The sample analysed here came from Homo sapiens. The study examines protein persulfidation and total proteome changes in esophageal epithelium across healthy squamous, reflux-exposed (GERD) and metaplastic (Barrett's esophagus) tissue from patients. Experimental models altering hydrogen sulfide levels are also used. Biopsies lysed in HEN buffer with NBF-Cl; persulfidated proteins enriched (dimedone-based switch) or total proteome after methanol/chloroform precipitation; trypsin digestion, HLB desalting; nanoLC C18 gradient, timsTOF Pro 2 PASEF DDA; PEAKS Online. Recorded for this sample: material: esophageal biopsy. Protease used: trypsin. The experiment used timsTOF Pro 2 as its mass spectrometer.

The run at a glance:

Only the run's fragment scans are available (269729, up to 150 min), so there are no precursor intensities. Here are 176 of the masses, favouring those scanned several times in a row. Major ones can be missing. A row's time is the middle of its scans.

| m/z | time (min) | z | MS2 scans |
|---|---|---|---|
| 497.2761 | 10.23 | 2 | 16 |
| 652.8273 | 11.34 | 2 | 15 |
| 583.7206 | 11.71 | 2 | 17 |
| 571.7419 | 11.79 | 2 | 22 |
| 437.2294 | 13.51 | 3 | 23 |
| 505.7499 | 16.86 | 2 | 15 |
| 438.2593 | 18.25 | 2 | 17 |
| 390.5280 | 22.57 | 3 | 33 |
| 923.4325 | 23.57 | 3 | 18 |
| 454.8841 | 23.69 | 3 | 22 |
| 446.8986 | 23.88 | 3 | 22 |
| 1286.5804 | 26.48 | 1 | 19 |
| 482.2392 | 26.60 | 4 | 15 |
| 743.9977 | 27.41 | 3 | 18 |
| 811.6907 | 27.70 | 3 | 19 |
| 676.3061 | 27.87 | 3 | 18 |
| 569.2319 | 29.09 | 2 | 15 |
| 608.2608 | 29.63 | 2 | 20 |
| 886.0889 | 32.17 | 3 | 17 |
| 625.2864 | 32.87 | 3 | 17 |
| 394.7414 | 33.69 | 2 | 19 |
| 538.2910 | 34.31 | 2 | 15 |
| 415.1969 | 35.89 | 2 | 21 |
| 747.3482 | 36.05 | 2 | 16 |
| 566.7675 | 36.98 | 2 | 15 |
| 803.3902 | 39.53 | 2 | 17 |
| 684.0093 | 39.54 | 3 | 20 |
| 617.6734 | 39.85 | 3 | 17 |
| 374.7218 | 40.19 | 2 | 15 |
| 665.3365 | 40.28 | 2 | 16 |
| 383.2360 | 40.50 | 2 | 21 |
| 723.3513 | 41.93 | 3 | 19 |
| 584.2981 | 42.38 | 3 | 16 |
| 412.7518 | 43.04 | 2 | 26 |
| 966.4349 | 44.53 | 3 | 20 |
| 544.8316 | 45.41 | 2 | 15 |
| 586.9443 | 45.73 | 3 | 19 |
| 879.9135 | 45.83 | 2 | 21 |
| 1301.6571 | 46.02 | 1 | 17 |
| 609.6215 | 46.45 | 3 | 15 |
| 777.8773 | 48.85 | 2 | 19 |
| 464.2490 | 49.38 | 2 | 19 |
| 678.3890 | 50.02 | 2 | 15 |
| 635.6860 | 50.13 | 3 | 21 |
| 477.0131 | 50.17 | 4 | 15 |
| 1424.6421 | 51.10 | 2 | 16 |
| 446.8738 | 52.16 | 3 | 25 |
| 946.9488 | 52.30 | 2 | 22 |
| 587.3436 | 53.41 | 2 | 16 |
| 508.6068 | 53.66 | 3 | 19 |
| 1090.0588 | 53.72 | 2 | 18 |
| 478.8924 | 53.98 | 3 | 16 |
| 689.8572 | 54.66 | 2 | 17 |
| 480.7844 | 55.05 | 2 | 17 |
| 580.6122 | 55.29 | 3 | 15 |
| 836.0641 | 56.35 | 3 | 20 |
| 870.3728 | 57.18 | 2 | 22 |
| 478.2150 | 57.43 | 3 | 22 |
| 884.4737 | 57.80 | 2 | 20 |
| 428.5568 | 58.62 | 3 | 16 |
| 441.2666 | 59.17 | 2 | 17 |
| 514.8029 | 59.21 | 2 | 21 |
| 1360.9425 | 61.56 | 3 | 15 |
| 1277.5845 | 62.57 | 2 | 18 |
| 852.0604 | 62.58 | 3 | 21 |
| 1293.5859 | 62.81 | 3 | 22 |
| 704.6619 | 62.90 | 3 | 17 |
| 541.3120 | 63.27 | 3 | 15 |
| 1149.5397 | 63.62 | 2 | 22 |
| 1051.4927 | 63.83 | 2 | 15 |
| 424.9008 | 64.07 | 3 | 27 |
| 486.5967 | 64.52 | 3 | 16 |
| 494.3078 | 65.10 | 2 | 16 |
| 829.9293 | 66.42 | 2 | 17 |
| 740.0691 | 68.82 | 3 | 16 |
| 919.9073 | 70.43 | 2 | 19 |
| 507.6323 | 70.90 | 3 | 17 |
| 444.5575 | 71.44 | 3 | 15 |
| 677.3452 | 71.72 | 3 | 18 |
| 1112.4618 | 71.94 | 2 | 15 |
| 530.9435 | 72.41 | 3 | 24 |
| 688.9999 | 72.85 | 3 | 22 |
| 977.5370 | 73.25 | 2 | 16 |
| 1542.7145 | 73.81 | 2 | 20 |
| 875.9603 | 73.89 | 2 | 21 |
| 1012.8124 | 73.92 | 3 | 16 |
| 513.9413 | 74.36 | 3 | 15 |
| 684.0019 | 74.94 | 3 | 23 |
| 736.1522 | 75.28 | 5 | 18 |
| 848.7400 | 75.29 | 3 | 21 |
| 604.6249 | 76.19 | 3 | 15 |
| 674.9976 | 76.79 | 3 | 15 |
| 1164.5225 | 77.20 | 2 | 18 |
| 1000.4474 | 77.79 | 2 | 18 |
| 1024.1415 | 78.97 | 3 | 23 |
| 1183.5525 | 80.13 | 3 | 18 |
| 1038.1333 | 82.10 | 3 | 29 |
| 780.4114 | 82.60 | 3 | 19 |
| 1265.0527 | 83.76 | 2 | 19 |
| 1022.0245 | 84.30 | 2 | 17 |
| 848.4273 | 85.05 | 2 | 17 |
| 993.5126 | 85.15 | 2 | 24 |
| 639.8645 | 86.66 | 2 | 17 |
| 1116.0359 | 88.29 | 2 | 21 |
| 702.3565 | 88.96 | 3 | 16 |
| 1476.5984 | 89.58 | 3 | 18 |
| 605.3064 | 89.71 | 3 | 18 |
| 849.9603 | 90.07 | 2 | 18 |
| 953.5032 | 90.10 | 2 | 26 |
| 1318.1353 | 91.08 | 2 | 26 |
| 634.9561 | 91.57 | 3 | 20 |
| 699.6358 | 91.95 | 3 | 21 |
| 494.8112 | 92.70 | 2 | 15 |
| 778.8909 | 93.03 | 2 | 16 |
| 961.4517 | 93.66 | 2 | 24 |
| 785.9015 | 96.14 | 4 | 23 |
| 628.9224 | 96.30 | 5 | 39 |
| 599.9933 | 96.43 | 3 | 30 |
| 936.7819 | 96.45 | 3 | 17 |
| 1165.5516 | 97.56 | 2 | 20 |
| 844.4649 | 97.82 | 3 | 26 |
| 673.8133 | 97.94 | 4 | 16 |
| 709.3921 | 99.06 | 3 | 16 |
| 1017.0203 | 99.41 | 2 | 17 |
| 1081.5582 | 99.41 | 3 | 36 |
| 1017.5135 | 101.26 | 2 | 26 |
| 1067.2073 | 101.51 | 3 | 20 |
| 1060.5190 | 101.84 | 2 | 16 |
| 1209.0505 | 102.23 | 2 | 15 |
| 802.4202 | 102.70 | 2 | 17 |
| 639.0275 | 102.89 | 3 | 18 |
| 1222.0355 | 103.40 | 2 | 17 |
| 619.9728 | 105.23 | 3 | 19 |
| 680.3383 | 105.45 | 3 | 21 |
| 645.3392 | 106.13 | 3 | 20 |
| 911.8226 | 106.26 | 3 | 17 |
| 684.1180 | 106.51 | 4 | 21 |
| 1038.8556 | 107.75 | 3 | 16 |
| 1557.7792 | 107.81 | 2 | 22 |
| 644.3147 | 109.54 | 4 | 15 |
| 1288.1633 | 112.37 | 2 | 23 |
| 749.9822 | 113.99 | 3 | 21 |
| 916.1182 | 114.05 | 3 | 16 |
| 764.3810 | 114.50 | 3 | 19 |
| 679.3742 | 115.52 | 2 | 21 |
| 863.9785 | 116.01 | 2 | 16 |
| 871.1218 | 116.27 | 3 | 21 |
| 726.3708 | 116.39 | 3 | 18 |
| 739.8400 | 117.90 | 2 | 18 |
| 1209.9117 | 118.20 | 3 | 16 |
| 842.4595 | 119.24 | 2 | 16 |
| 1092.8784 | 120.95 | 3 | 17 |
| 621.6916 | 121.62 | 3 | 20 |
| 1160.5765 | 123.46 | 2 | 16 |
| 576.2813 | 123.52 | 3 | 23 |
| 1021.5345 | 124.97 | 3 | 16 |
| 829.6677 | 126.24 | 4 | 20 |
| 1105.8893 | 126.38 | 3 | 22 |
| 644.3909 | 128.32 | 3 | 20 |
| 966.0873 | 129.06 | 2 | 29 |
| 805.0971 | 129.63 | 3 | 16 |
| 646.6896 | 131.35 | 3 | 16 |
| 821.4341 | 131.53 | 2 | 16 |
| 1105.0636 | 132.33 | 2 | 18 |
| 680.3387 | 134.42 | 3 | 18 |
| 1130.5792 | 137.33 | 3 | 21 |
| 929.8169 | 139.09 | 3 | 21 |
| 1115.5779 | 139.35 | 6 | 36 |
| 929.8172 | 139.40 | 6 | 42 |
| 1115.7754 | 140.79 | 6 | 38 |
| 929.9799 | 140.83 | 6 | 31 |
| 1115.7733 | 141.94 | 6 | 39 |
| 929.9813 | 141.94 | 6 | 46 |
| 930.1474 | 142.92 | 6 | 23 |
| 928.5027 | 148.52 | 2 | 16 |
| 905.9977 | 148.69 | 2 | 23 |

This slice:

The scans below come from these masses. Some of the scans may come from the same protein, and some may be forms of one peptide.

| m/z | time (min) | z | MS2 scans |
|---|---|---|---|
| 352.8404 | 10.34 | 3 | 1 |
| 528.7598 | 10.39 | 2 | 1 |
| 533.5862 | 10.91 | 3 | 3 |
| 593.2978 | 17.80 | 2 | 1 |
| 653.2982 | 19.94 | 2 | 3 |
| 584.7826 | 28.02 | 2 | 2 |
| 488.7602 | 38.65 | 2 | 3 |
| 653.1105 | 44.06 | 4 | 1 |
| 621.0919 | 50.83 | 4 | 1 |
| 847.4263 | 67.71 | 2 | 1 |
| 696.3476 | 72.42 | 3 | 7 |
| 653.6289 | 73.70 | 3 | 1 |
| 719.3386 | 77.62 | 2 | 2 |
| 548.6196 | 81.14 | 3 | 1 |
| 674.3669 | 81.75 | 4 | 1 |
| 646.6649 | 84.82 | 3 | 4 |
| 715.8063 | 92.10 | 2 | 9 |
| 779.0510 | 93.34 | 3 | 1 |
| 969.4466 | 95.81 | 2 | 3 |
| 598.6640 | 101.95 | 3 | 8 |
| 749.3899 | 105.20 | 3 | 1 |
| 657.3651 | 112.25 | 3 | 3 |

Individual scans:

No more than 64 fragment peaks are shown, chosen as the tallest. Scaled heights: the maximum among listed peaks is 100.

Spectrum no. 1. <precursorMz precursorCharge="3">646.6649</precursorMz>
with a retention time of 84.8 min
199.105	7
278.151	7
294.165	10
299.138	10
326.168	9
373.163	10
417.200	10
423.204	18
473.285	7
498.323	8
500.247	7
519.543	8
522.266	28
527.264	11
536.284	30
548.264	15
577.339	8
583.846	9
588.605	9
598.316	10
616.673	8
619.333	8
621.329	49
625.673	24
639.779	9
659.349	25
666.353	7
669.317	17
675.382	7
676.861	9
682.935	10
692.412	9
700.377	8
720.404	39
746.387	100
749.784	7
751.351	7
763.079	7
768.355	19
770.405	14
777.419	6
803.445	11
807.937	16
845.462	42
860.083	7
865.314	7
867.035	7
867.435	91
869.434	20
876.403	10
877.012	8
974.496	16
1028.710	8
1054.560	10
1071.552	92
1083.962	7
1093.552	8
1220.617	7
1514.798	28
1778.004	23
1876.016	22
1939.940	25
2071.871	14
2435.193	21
Annotated peaks: 326.168: internal PEV | 423.204: b_4 | 473.285: y_4 | 522.266: b_5 | 536.284: y_9++ | 621.329: b_6 | 692.412: a_7 | 720.404: b_7 | 746.387: y_6 | 803.445: b_8-CH4SO | 807.937: y_14++ | 845.462: y_7 | 867.435: b_8 | 974.496: y_8 | 1071.552: y_9 | 1093.552: b_10
What it could be:
- GHEVVVVM(+15.99)PEVSWQLGR - 99%
Source protein: UDP-glucuronosyltransferase 1A7 (UGT1A7, Q9HAW7) (or a close relative)

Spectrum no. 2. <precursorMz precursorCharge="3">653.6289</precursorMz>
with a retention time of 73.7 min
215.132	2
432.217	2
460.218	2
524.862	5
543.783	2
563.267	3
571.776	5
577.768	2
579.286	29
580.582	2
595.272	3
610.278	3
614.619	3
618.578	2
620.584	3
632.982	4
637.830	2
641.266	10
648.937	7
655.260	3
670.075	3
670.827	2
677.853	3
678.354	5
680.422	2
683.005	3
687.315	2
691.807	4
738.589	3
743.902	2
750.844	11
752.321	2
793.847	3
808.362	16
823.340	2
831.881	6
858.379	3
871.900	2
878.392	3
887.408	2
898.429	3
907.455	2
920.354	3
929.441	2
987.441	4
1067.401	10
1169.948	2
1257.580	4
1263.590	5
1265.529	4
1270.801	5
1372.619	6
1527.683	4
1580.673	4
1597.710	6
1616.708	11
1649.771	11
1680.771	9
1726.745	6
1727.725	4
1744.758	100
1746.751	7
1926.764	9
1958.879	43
Annotated peaks: 432.217: y_4 | 579.286: y_5 | 641.266: b_10++ | 678.354: y_6 | 750.844: y_12++ | 808.362: y_13++ | 858.379: b_7 | 929.441: y_15++ | 987.441: b_8 | 1257.580: y_10 | 1372.619: y_11 | 1527.683: b_12 | 1597.710: y_13-H2O | 1726.745: y_14-H2O | 1727.725: y_14-NH3 | 1744.758: y_14 | 1958.879: precursor
What it could be:
- TLEDQDREFM(+15.99)VFADAR - 99%
Source protein: UDP-glucuronosyltransferase 1A7 (UGT1A7, Q9HAW7)

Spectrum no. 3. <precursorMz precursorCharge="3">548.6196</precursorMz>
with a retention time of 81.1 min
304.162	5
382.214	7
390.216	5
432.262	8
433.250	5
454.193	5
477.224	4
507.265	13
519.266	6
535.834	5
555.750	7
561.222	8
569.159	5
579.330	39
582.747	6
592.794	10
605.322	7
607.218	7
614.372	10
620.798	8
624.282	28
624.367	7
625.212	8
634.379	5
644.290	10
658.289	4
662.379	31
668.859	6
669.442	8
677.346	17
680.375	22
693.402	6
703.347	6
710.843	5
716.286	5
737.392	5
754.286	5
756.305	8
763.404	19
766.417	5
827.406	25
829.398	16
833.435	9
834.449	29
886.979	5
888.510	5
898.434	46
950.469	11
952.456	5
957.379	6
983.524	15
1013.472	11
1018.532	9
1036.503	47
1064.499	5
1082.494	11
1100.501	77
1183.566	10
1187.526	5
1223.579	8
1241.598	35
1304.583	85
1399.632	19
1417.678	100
Annotated peaks: 304.162: y_2 | 432.262: y_3 | 579.330: y_4 | 624.282: y_10++ | 644.290: y_11-NH3++ | 680.375: y_5 | 827.406: y_6 | 834.449: y_7-CH4SO | 898.434: y_7 | 1013.472: y_8 | 1036.503: y_9-CH4SO | 1082.494: y_9-H2O | 1100.501: y_9 | 1183.566: y_10-CH4SO | 1304.583: y_11 | 1417.678: y_12
What it could be:
- LLLGFSDAM(+15.99)TFKER - 50%
- ILLGFSDAM(+15.99)TFKER - 50%
Leucine and isoleucine cannot be told apart here.
Source protein: UDP-glucuronosyltransferase 1A7 (UGT1A7, Q9HAW7) (or a close relative)

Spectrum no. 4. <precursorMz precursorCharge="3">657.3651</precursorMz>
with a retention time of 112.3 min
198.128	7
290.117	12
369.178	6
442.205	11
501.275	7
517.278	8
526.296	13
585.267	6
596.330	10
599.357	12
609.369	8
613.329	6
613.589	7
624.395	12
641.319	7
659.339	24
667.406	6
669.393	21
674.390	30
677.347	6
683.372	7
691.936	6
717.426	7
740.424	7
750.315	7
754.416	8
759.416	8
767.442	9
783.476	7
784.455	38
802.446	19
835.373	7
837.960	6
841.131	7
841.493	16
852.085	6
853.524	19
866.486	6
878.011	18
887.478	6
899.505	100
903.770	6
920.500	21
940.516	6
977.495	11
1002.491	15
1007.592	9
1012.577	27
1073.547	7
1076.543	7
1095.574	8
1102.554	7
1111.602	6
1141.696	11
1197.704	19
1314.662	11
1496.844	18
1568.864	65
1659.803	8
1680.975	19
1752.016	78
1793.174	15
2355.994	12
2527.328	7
Annotated peaks: 290.117: b_3 | 599.357: y_10++ | 674.390: y_5 | 740.424: y_13-NH3++ | 784.455: y_14++ | 802.446: y_6 | 899.505: y_7 | 1007.592: b_11-CH4SO | 1012.577: y_8 | 1197.704: y_10 | 1680.975: y_15 | 1752.016: y_16
What it could be:
- AM(+15.99)AIADALGKIPQTVLWR - 99%
Source protein: UDP-glucuronosyltransferase 1A7 (UGT1A7, Q9HAW7) (or a close relative)

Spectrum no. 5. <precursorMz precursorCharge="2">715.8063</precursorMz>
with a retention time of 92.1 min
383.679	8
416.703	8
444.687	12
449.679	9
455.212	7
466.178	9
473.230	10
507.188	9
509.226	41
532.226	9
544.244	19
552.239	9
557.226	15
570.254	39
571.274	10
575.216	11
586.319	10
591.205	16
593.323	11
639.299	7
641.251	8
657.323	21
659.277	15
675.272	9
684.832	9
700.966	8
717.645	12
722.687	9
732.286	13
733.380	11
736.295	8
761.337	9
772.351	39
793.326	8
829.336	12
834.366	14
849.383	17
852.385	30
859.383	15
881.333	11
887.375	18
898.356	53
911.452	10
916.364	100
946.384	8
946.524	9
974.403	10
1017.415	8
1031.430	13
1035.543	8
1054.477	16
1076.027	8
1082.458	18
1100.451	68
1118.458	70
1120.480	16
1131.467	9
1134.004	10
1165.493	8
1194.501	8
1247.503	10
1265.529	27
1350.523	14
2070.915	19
Annotated peaks: 544.244: b_5 | 570.254: internal PPM(+15.99)LD | 593.323: b_6-CH4SO | 641.251: y_6-H2O | 657.323: b_6 | 772.351: b_7 | 859.383: b_8 | 887.375: y_8 | 974.403: b_9 | 1031.430: b_10 | 1100.451: b_11-H2O | 1118.458: b_11 | 1131.467: y_10 | 1247.503: b_12-H2O | 1265.529: b_12
What it could be:
- TTPPM(+15.99)LDSDGSFF - 80%
- TTPP(+15.99)MLDSDGSFF - 15%
The fragments leave the site open.
Source protein: Immunoglobulin heavy constant gamma 2 (IGHG2, P01859) (or a close relative)

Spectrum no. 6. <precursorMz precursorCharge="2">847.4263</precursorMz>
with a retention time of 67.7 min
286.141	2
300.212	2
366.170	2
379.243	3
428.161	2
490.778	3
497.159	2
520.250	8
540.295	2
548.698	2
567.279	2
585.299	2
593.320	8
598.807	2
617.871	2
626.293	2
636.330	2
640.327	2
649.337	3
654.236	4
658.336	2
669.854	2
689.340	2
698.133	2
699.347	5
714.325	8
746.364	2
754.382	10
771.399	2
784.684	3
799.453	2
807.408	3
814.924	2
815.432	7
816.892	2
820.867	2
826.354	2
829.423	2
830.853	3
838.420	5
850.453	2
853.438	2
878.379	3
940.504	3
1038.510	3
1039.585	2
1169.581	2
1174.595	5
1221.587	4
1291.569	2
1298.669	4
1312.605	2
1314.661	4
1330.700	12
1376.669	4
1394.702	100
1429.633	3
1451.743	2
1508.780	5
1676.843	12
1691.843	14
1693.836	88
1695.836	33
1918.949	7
Annotated peaks: 520.250: y_4 | 585.299: y_10++ | 636.330: b_11++ | 640.327: y_11-H2O++ | 689.340: y_12-NH3++ | 714.325: y_6 | 754.382: y_13++ | 815.432: precursor-CH4SO++ | 838.420: precursor-H2O++ | 940.504: y_8 | 1038.510: y_9-NH3 | 1169.581: y_10 | 1174.595: b_10 | 1376.669: y_12-H2O | 1394.702: y_12
What it could be:
- WLPQNDLLGHPM(+15.99)TR - 99%
Source protein: UDP-glucuronosyltransferase 1A7 (UGT1A7, Q9HAW7) (or a close relative)

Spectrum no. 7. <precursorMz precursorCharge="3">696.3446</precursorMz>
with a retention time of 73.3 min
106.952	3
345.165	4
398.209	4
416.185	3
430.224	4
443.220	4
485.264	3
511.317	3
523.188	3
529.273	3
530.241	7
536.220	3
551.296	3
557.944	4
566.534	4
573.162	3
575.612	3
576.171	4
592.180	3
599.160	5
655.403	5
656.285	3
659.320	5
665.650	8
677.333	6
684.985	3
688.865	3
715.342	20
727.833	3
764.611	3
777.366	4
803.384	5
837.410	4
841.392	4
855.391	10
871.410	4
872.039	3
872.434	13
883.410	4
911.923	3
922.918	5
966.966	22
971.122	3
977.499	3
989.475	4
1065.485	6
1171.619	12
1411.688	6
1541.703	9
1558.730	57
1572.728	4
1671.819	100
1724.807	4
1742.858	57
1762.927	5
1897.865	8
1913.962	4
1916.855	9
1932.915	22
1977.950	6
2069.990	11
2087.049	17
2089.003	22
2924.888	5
Annotated peaks: 416.185: b_4 | 529.273: b_5 | 677.333: y_17+++ | 715.342: y_12++ | 855.391: y_7-NH3 | 872.434: y_7 | 883.410: b_16-H2O++ | 966.966: y_16++ | 1171.619: y_10 | 1411.688: b_13-NH3 | 1541.703: y_13-NH3 | 1558.730: y_13 | 1671.819: y_14 | 1742.858: y_15 | 1932.915: y_16
What it could be:
- GPW(+3.99)ALEEESLVGREPEER - 40%
Source protein: Ladinin-1 (LAD1, O00515), if the peptide is right

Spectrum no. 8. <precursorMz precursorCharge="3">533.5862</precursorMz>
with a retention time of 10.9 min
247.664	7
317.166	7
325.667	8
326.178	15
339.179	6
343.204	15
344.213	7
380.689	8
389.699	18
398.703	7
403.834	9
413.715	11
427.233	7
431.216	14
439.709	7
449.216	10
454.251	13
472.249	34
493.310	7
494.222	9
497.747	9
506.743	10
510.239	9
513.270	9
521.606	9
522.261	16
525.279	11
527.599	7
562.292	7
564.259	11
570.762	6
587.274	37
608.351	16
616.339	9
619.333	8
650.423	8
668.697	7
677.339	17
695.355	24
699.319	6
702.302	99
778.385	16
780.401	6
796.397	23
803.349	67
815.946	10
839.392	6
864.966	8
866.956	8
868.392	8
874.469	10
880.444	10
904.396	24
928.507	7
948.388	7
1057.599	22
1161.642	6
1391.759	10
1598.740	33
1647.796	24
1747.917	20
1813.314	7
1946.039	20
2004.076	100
Annotated peaks: 326.178: y_3-NH3 | 339.179: b_6-H2O++ | 343.204: y_3 | 389.699: b_7-H2O++ | 398.703: b_7++ | 472.249: y_4 | 506.743: b_9++ | 564.259: b_10++ | 587.274: y_5 | 677.339: b_6-H2O | 695.355: b_6 | 702.302: y_6 | 778.385: b_7-H2O | 796.397: b_7 | 803.349: y_7 | 904.396: y_8 | 1598.740: precursor
What it could be:
- HRNLSSTTDDEAPR - 90%
Source protein: Ladinin-1 (LAD1, O00515)

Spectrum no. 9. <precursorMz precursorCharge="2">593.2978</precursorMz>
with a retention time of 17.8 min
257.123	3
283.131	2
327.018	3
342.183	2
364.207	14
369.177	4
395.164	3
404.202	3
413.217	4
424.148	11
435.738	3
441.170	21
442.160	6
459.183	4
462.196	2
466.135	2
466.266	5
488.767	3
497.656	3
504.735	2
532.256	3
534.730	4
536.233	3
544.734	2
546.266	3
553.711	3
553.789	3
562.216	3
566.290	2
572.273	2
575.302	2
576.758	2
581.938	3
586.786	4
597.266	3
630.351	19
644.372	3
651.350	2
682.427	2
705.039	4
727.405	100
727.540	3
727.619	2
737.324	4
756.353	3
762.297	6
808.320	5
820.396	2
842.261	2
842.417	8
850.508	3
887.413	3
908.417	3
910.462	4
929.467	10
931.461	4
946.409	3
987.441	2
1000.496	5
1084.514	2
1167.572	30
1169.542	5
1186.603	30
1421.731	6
Annotated peaks: 257.123: b_3 | 364.207: y_7++ | 441.170: b_5-H2O | 442.160: b_5-NH3 | 459.183: b_5 | 466.266: internal PPTVA | 630.351: y_6 | 727.405: y_7 | 737.324: b_8-NH3 | 842.417: y_8 | 929.467: y_9 | 1000.496: y_10
What it could be:
- QGASDPPTVASR - 90%
Source protein: Ladinin-1 (LAD1, O00515)

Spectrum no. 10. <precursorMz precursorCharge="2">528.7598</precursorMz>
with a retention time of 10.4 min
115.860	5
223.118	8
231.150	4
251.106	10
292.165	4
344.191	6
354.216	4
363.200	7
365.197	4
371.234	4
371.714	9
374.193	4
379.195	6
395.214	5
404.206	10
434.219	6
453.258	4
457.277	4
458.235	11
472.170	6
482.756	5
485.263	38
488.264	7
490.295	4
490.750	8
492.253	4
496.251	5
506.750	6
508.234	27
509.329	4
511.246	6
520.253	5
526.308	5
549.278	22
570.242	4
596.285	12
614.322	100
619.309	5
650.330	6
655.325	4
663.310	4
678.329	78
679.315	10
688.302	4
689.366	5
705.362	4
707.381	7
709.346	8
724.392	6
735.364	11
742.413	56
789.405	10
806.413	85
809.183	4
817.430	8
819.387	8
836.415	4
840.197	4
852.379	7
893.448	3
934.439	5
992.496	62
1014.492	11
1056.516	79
Annotated peaks: 379.195: b_3 | 508.234: b_4 | 549.278: y_4 | 614.322: y_5-CH4SO | 735.364: b_6 | 742.413: y_6-CH4SO | 806.413: y_6
What it could be:
- SYKENIM(+15.99)R - 99%
Source protein: UDP-glucuronosyltransferase 1A7 (UGT1A7, Q9HAW7) (or a close relative)

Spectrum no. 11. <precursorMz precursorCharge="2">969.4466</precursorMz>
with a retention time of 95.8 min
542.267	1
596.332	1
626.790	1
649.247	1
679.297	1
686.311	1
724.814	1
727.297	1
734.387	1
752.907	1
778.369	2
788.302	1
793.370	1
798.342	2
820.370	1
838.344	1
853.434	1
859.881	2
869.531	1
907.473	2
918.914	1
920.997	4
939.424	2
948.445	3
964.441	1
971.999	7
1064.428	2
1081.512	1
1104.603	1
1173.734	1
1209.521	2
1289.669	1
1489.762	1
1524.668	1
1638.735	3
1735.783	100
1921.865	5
Annotated peaks: none made
What it could be: no confident match

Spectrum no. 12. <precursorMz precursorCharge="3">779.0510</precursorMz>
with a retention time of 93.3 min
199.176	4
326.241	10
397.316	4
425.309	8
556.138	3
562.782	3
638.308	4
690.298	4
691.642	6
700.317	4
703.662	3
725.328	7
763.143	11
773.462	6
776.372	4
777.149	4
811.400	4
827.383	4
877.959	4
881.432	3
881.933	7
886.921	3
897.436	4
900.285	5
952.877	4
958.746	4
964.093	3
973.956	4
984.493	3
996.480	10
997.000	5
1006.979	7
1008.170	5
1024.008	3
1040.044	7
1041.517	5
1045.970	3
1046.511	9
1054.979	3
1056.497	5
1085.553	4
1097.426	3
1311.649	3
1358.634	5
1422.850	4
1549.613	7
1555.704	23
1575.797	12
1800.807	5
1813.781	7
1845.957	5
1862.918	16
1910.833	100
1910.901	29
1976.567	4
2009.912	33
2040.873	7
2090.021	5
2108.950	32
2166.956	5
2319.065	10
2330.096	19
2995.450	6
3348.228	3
Annotated peaks: 199.176: a_2 | 326.241: b_3 | 397.316: a_4 | 425.309: b_4 | 703.662: y_18+++ | 776.372: y_13++ | 1045.970: y_18-H2O++ | 1054.979: y_18++ | 1813.781: y_15 | 1910.833: y_16 | 2009.912: y_17 | 2108.950: y_18
What it could be:
- LLVVPM(+15.99)DGSHWFTM(+15.99)QSVVEK - 90%
Source protein: UDP-glucuronosyltransferase 1A7 (UGT1A7, Q9HAW7) (or a close relative)

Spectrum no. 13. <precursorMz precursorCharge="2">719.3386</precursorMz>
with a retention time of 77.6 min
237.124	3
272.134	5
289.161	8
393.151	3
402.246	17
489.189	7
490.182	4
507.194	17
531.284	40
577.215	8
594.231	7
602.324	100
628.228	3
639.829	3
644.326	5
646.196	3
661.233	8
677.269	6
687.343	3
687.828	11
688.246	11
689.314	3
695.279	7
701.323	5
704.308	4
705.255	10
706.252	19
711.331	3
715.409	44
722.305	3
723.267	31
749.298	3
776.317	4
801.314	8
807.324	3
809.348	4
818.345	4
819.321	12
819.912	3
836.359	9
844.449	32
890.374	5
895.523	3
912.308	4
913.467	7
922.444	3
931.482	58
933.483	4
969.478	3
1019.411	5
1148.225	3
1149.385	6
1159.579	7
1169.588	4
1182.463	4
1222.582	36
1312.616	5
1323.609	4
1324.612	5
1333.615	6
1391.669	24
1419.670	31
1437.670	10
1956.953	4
Annotated peaks: 715.409: y_6 | 844.449: y_7 | 913.467: y_8-H2O | 931.482: y_8
What it could be:
- M(+15.99)GNTSSERAALER - 90%
Source protein: 5'-AMP-activated protein kinase subunit beta-1 (PRKAB1, Q9Y478)

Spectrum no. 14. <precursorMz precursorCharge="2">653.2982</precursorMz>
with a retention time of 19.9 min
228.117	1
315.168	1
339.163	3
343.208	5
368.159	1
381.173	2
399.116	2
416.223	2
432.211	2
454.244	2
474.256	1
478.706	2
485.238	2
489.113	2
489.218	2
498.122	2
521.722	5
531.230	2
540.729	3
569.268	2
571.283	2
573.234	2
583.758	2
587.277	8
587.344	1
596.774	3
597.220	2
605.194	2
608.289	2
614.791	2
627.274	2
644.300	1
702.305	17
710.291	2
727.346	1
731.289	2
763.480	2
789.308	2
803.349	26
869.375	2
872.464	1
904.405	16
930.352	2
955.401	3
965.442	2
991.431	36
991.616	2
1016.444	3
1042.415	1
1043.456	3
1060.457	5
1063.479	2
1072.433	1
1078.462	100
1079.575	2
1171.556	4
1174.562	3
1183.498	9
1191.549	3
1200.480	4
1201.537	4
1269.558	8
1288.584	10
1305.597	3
Compared with scan 8, the neutral mass is about 293.15 Da lighter. Recurring here: scan 8's y_3, y_5, y_6, y_7 and y_8.
Annotated peaks: 315.168: b_3 | 343.208: y_3 | 454.244: y_4-H2O | 485.238: b_5-H2O | 569.268: y_5-H2O | 587.277: y_5 | 702.305: y_6 | 803.349: y_7 | 904.405: y_8 | 991.431: y_9 | 1060.457: y_10-H2O | 1078.462: y_10 | 1191.549: y_11 | 1305.597: precursor
What it could be:
- NLSSTTDDEAPR - 99%
Source protein: Ladinin-1 (LAD1, O00515)

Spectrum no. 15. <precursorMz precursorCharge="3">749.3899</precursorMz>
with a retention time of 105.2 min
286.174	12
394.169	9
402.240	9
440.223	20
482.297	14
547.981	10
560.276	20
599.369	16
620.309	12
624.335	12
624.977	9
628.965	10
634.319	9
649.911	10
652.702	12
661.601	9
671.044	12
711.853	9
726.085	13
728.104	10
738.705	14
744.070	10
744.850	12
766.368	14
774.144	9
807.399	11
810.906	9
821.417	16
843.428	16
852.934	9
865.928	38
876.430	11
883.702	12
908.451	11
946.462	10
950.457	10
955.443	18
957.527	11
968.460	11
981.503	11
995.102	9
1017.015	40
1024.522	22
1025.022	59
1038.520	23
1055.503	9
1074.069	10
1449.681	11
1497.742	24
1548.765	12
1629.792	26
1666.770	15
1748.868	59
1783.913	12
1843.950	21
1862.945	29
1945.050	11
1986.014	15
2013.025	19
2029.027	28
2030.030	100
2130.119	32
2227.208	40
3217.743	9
Annotated peaks: 286.174: b_3 | 599.369: b_6 | 624.335: y_5 | 766.368: y_12-NH3++ | 865.928: y_14-H2O++ | 1024.522: y_17++ | 1074.069: y_18++ | 1449.681: y_11 | 1548.765: y_12 | 1629.792: y_13-H2O | 1748.868: y_14 | 1843.950: y_15-H2O | 2030.030: y_17-H2O | 2130.119: y_18-NH3
What it could be:
- VVSVLTVVHQDW(+31.99)LNGKEYK - 35%
Source protein: Immunoglobulin heavy constant gamma 2 (IGHG2, P01859), if the peptide is right

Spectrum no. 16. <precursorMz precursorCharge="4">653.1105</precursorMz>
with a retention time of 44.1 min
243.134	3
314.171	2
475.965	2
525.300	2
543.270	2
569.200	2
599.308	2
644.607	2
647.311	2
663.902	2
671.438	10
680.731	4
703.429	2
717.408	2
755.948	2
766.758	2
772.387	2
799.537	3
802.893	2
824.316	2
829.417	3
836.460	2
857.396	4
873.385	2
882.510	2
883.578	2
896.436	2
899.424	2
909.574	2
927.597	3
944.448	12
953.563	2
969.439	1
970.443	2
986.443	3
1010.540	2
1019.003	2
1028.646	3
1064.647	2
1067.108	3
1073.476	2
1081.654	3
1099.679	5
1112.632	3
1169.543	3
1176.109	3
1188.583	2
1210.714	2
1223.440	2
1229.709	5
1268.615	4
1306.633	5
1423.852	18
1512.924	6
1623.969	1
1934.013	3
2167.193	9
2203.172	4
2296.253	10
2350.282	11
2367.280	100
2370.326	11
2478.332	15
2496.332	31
Annotated peaks: 243.134: b_2 | 314.171: b_3 | 663.902: y_12++ | 671.438: y_6 | 703.429: y_13-H2O++ | 755.948: y_14++ | 799.537: y_7 | 899.424: b_8 | 909.574: y_8-H2O | 927.597: y_8 | 969.439: b_9-NH3 | 970.443: b_9-NH3 M+1 | 986.443: b_9 | 1028.646: y_9 | 1081.654: y_10-H2O | 1099.679: y_10 | 1169.543: b_11-NH3 | 1210.714: y_11-NH3 | 1423.852: y_13 | 1623.969: y_15 | 2167.193: y_20 | 2296.253: y_21 | 2350.282: y_22-NH3 | 2367.280: y_22 | 2478.332: y_23-H2O | 2496.332: y_23
What it could be:
- LEAEEGRNSLSPVQATQKPLVSKK - 99%
Source protein: Ladinin-1 (LAD1, O00515)

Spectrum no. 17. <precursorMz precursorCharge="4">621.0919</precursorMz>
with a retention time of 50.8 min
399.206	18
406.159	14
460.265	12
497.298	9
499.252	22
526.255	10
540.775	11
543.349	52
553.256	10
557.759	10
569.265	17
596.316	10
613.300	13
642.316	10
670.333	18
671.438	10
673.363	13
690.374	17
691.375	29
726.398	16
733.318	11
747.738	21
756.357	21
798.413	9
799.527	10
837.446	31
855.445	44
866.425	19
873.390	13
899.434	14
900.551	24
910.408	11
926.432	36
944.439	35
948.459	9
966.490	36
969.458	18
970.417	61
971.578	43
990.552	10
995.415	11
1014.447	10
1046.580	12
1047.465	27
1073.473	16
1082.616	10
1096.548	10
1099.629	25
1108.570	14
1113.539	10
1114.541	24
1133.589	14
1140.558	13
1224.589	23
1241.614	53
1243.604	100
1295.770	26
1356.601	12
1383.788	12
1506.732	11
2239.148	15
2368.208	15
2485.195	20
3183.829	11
Against scan 16, this peptide measures about 128.07 Da lighter. Shared peaks include that scan's b_8. Moved by the same mass: scan 16's y_9 to 900.551 (y_8 here), y_13 to 1295.770 (y_12 here), y_23 to 2368.208 (y_22 here).
Annotated peaks: 543.349: y_5 | 642.316: b_12++ | 671.438: y_6 | 899.434: b_8 | 900.551: y_8 | 971.578: y_9 | 1082.616: y_10-NH3 | 1099.629: y_10 | 1295.770: y_12 | 2368.208: y_22
What it could be:
- LEAEEGRNSLSPVQATQKPLVSK - 90%
Source protein: Ladinin-1 (LAD1, O00515)
Likely also present: FEEFQNTLSK/2 at m/z 621.80, with 406.159: b_3 | 690.374: y_6 | 837.446: y_7 | 966.490: y_8

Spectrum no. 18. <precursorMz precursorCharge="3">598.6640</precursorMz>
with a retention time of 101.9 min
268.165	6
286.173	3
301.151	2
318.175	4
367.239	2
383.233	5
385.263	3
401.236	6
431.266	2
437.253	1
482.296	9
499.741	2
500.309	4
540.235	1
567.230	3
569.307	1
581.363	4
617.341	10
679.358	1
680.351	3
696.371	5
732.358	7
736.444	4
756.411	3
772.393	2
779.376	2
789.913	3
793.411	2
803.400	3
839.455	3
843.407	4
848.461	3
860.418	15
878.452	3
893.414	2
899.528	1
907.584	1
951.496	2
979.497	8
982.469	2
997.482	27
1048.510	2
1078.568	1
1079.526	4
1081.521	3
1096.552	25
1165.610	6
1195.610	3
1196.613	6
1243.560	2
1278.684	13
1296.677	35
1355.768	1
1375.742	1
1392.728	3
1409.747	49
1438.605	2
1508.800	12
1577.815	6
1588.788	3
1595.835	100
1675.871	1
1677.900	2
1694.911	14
Annotated peaks: 268.165: b_3-H2O | 286.173: b_3 | 301.151: y_3-NH3 | 318.175: y_3 | 367.239: b_4-H2O | 401.236: internal SVLT | 431.266: y_4 | 567.230: internal HQDW | 581.363: b_6-H2O | 617.341: y_5 | 696.371: y_12-H2O++ | 732.358: y_6 | 789.913: y_14-NH3++ | 839.455: y_15-NH3++ | 843.407: y_7-NH3 | 860.418: y_7 | 997.482: y_8 | 1079.526: y_9-NH3 | 1096.552: y_9 | 1195.610: y_10 | 1278.684: y_11-H2O | 1296.677: y_11 | 1392.728: y_12-NH3 | 1409.747: y_12 | 1508.800: y_13 | 1577.815: y_14-H2O | 1595.835: y_14 | 1677.900: y_15-NH3 | 1694.911: y_15
What it could be:
- VVSVLTVVHQDWLNGK - 99%
Source protein: Immunoglobulin heavy constant gamma 2 (IGHG2, P01859)

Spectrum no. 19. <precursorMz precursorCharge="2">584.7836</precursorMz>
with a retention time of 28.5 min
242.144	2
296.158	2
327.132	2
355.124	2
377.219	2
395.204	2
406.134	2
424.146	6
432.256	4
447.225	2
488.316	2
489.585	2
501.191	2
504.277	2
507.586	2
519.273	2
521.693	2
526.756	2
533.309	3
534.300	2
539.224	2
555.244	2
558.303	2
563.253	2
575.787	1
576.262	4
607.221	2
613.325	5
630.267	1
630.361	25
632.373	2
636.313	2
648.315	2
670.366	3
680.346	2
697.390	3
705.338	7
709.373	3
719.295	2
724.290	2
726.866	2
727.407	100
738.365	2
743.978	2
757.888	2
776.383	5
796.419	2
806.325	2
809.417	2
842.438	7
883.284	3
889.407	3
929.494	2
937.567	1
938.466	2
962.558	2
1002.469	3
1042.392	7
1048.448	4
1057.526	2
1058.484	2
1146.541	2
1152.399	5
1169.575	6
Annotated peaks: 327.132: b_4 | 424.146: b_5-H2O | 432.256: y_4 | 533.309: y_5 | 575.787: precursor-H2O++ | 576.262: precursor-NH3++ | 613.325: y_6-NH3 | 630.361: y_6 | 719.295: b_8-H2O | 727.407: y_7 | 842.438: y_8 | 889.407: b_10-H2O | 1057.526: y_11
What it could be:
- (-17.03)-QGASDPPTVASR - 99%
Source protein: Ladinin-1 (LAD1, O00515)

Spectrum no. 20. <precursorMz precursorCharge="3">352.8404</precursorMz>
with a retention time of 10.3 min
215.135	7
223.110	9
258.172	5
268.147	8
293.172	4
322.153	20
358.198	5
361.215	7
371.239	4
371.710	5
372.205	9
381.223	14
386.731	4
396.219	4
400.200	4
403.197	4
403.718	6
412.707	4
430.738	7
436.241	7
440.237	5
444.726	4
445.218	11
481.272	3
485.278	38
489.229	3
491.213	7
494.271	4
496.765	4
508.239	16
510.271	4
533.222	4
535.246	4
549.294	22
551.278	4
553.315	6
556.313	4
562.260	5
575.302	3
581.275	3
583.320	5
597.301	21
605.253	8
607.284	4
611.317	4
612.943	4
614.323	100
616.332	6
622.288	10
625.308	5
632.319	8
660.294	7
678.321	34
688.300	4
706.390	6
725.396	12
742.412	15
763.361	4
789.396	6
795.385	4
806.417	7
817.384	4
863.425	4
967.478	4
Annotated peaks: 223.110: a_2 | 322.153: y_2 | 371.239: y_3-CH4SO | 371.710: y_6-CH4SO++ | 403.718: y_6++ | 485.278: y_4-CH4SO | 491.213: b_4-NH3 | 508.239: b_4 | 535.246: internal YKEN | 605.253: b_5-NH3 | 614.323: y_5-CH4SO | 622.288: b_5 | 678.321: y_5 | 789.396: y_6-NH3 | 806.417: y_6
What it could be:
- SYKENIM(+15.99)R - 98%
Source protein: UDP-glucuronosyltransferase 1A7 (UGT1A7, Q9HAW7) (or a close relative)

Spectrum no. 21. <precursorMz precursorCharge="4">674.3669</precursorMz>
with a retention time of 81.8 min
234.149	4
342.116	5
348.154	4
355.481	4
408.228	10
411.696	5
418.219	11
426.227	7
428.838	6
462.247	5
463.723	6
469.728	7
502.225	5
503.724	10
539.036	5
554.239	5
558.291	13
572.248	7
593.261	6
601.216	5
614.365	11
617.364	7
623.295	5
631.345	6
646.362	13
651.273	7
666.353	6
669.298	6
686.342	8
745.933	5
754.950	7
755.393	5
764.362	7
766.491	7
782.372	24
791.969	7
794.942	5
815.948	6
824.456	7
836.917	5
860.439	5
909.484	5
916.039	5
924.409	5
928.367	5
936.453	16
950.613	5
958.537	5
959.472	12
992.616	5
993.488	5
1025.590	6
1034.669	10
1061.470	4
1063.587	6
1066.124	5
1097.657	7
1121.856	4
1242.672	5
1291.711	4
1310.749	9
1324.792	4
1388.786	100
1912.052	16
Annotated peaks: 348.154: internal PYS | 554.239: b_5-H2O | 558.291: internal PYSPL | 572.248: b_5 | 614.365: y_12-CH4SO++ | 623.295: internal PGHM(+15.99)AL | 646.362: y_12++ | 669.298: b_6 | 764.362: b_7-H2O | 766.491: y_7 | 782.372: b_7 | 936.453: b_9 | 950.613: y_9 | 1097.657: y_10 | 1291.711: y_12 | 1388.786: y_13
What it could be:
- SHPYSPLPGLASVPGHM(+15.99)ALPRPGVIK - 90%
Source protein: Fos-related antigen 2 (FOSL2, P15408)

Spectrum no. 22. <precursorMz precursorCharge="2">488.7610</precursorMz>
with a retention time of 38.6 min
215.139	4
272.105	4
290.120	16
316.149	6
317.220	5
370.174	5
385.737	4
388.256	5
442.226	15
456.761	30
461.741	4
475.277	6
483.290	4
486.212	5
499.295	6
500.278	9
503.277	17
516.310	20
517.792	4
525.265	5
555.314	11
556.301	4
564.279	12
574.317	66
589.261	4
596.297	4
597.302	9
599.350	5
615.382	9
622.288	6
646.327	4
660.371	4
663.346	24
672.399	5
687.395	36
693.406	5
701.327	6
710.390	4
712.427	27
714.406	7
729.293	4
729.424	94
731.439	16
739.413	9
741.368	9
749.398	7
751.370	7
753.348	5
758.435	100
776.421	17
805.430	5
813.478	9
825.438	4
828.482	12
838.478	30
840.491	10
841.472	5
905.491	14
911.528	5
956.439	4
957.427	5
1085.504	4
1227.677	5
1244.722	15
Against scan 4, the neutral mass is about 993.57 Da lighter. The peaks in common include scan 4's b_3. Shifted by that mass: scan 4's y_15 to 687.395 (y_7 here), y_16 to 758.435 (y_8 here).
Annotated peaks: 272.105: b_3-H2O | 290.120: b_3 | 317.220: y_3 | 388.256: y_4 | 456.761: precursor-CH4SO++ | 503.277: y_5 | 525.265: b_6-CH4SO | 556.301: y_6-H2O | 574.317: y_6 | 589.261: b_6 | 596.297: b_7-CH4SO | 687.395: y_7 | 758.435: y_8 | 841.472: y_9-CH4SO | 905.491: y_9
What it could be:
- AM(+15.99)AIADALGK - 99%
Source protein: UDP-glucuronosyltransferase 1A7 (UGT1A7, Q9HAW7) (or a close relative)
Likely also present: M(+15.99)VGGVLVER/2 at m/z 488.27, with 516.310: y_4 | 615.382: y_5 | 672.399: y_6 | 729.424: y_7

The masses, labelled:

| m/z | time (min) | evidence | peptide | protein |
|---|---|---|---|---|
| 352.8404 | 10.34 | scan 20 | SYKENIM(+15.99)R | UGT1A7 (or a close relative) |
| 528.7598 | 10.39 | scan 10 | SYKENIM(+15.99)R | UGT1A7 (or a close relative) |
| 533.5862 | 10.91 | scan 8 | HRNLSSTTDDEAPR | LAD1 |
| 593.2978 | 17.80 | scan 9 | QGASDPPTVASR | LAD1 |
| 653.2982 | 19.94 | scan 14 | NLSSTTDDEAPR | LAD1 |
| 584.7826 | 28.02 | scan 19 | (-17.03)-QGASDPPTVASR | LAD1 |
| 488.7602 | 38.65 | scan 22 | AM(+15.99)AIADALGK | UGT1A7 (or a close relative) |
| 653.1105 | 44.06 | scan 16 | LEAEEGRNSLSPVQATQKPLVSKK | LAD1 |
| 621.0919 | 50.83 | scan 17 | LEAEEGRNSLSPVQATQKPLVSK | LAD1 |
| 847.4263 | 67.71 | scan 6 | WLPQNDLLGHPM(+15.99)TR | UGT1A7 (or a close relative) |
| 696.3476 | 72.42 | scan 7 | GPW(+3.99)ALEEESLVGREPEER (only a guess) | LAD1, if the peptide is right |
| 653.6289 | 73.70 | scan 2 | TLEDQDREFM(+15.99)VFADAR | UGT1A7 |
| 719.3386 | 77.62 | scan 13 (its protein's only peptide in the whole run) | M(+15.99)GNTSSERAALER | PRKAB1 (rests on one peptide) |
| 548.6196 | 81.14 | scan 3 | LLLGFSDAM(+15.99)TFKER (I or L uncertain) | UGT1A7 (or a close relative) |
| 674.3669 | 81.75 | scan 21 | SHPYSPLPGLASVPGHM(+15.99)ALPRPGVIK | FOSL2 |
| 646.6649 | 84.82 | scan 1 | GHEVVVVM(+15.99)PEVSWQLGR | UGT1A7 (or a close relative) |
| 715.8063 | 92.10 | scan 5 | TTPPM(+15.99)LDSDGSFF (site uncertain) | IGHG2 (or a close relative) |
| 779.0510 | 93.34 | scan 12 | LLVVPM(+15.99)DGSHWFTM(+15.99)QSVVEK | UGT1A7 (or a close relative) |
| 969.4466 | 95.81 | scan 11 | unknown | - |
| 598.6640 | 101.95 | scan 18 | VVSVLTVVHQDWLNGK | IGHG2 |
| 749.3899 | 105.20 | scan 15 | VVSVLTVVHQDW(+31.99)LNGKEYK (only a guess) | IGHG2, if the peptide is right |
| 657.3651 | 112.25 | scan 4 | AM(+15.99)AIADALGKIPQTVLWR | UGT1A7 (or a close relative) |

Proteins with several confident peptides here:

- Scans 1, 2, 3, 4, 6, 10, 12, 20 and 22: 8 peptides of UDP-glucuronosyltransferase 1A7 (UGT1A7, Q9HAW7). These scans cover residues 28-47, 52-68, 82-97, 193-206, 316-333, 351-364 and 432-439 of its 530 residues. 7 of the peptides could also come from a close relative.
- Scans 5 and 18: 2 peptides of Immunoglobulin heavy constant gamma 2 (IGHG2, P01859). These scans cover residues 181-196 and 272-284 of its 395 residues. 1 of the peptides could also come from a close relative. Scan 15 may belong here too.
- Scans 8, 9, 14, 16, 17 and 19: 5 peptides of Ladinin-1 (LAD1, O00515). These scans cover residues 34-47, 113-136 and 324-335 of its 517 residues. Scan 7 may belong here too.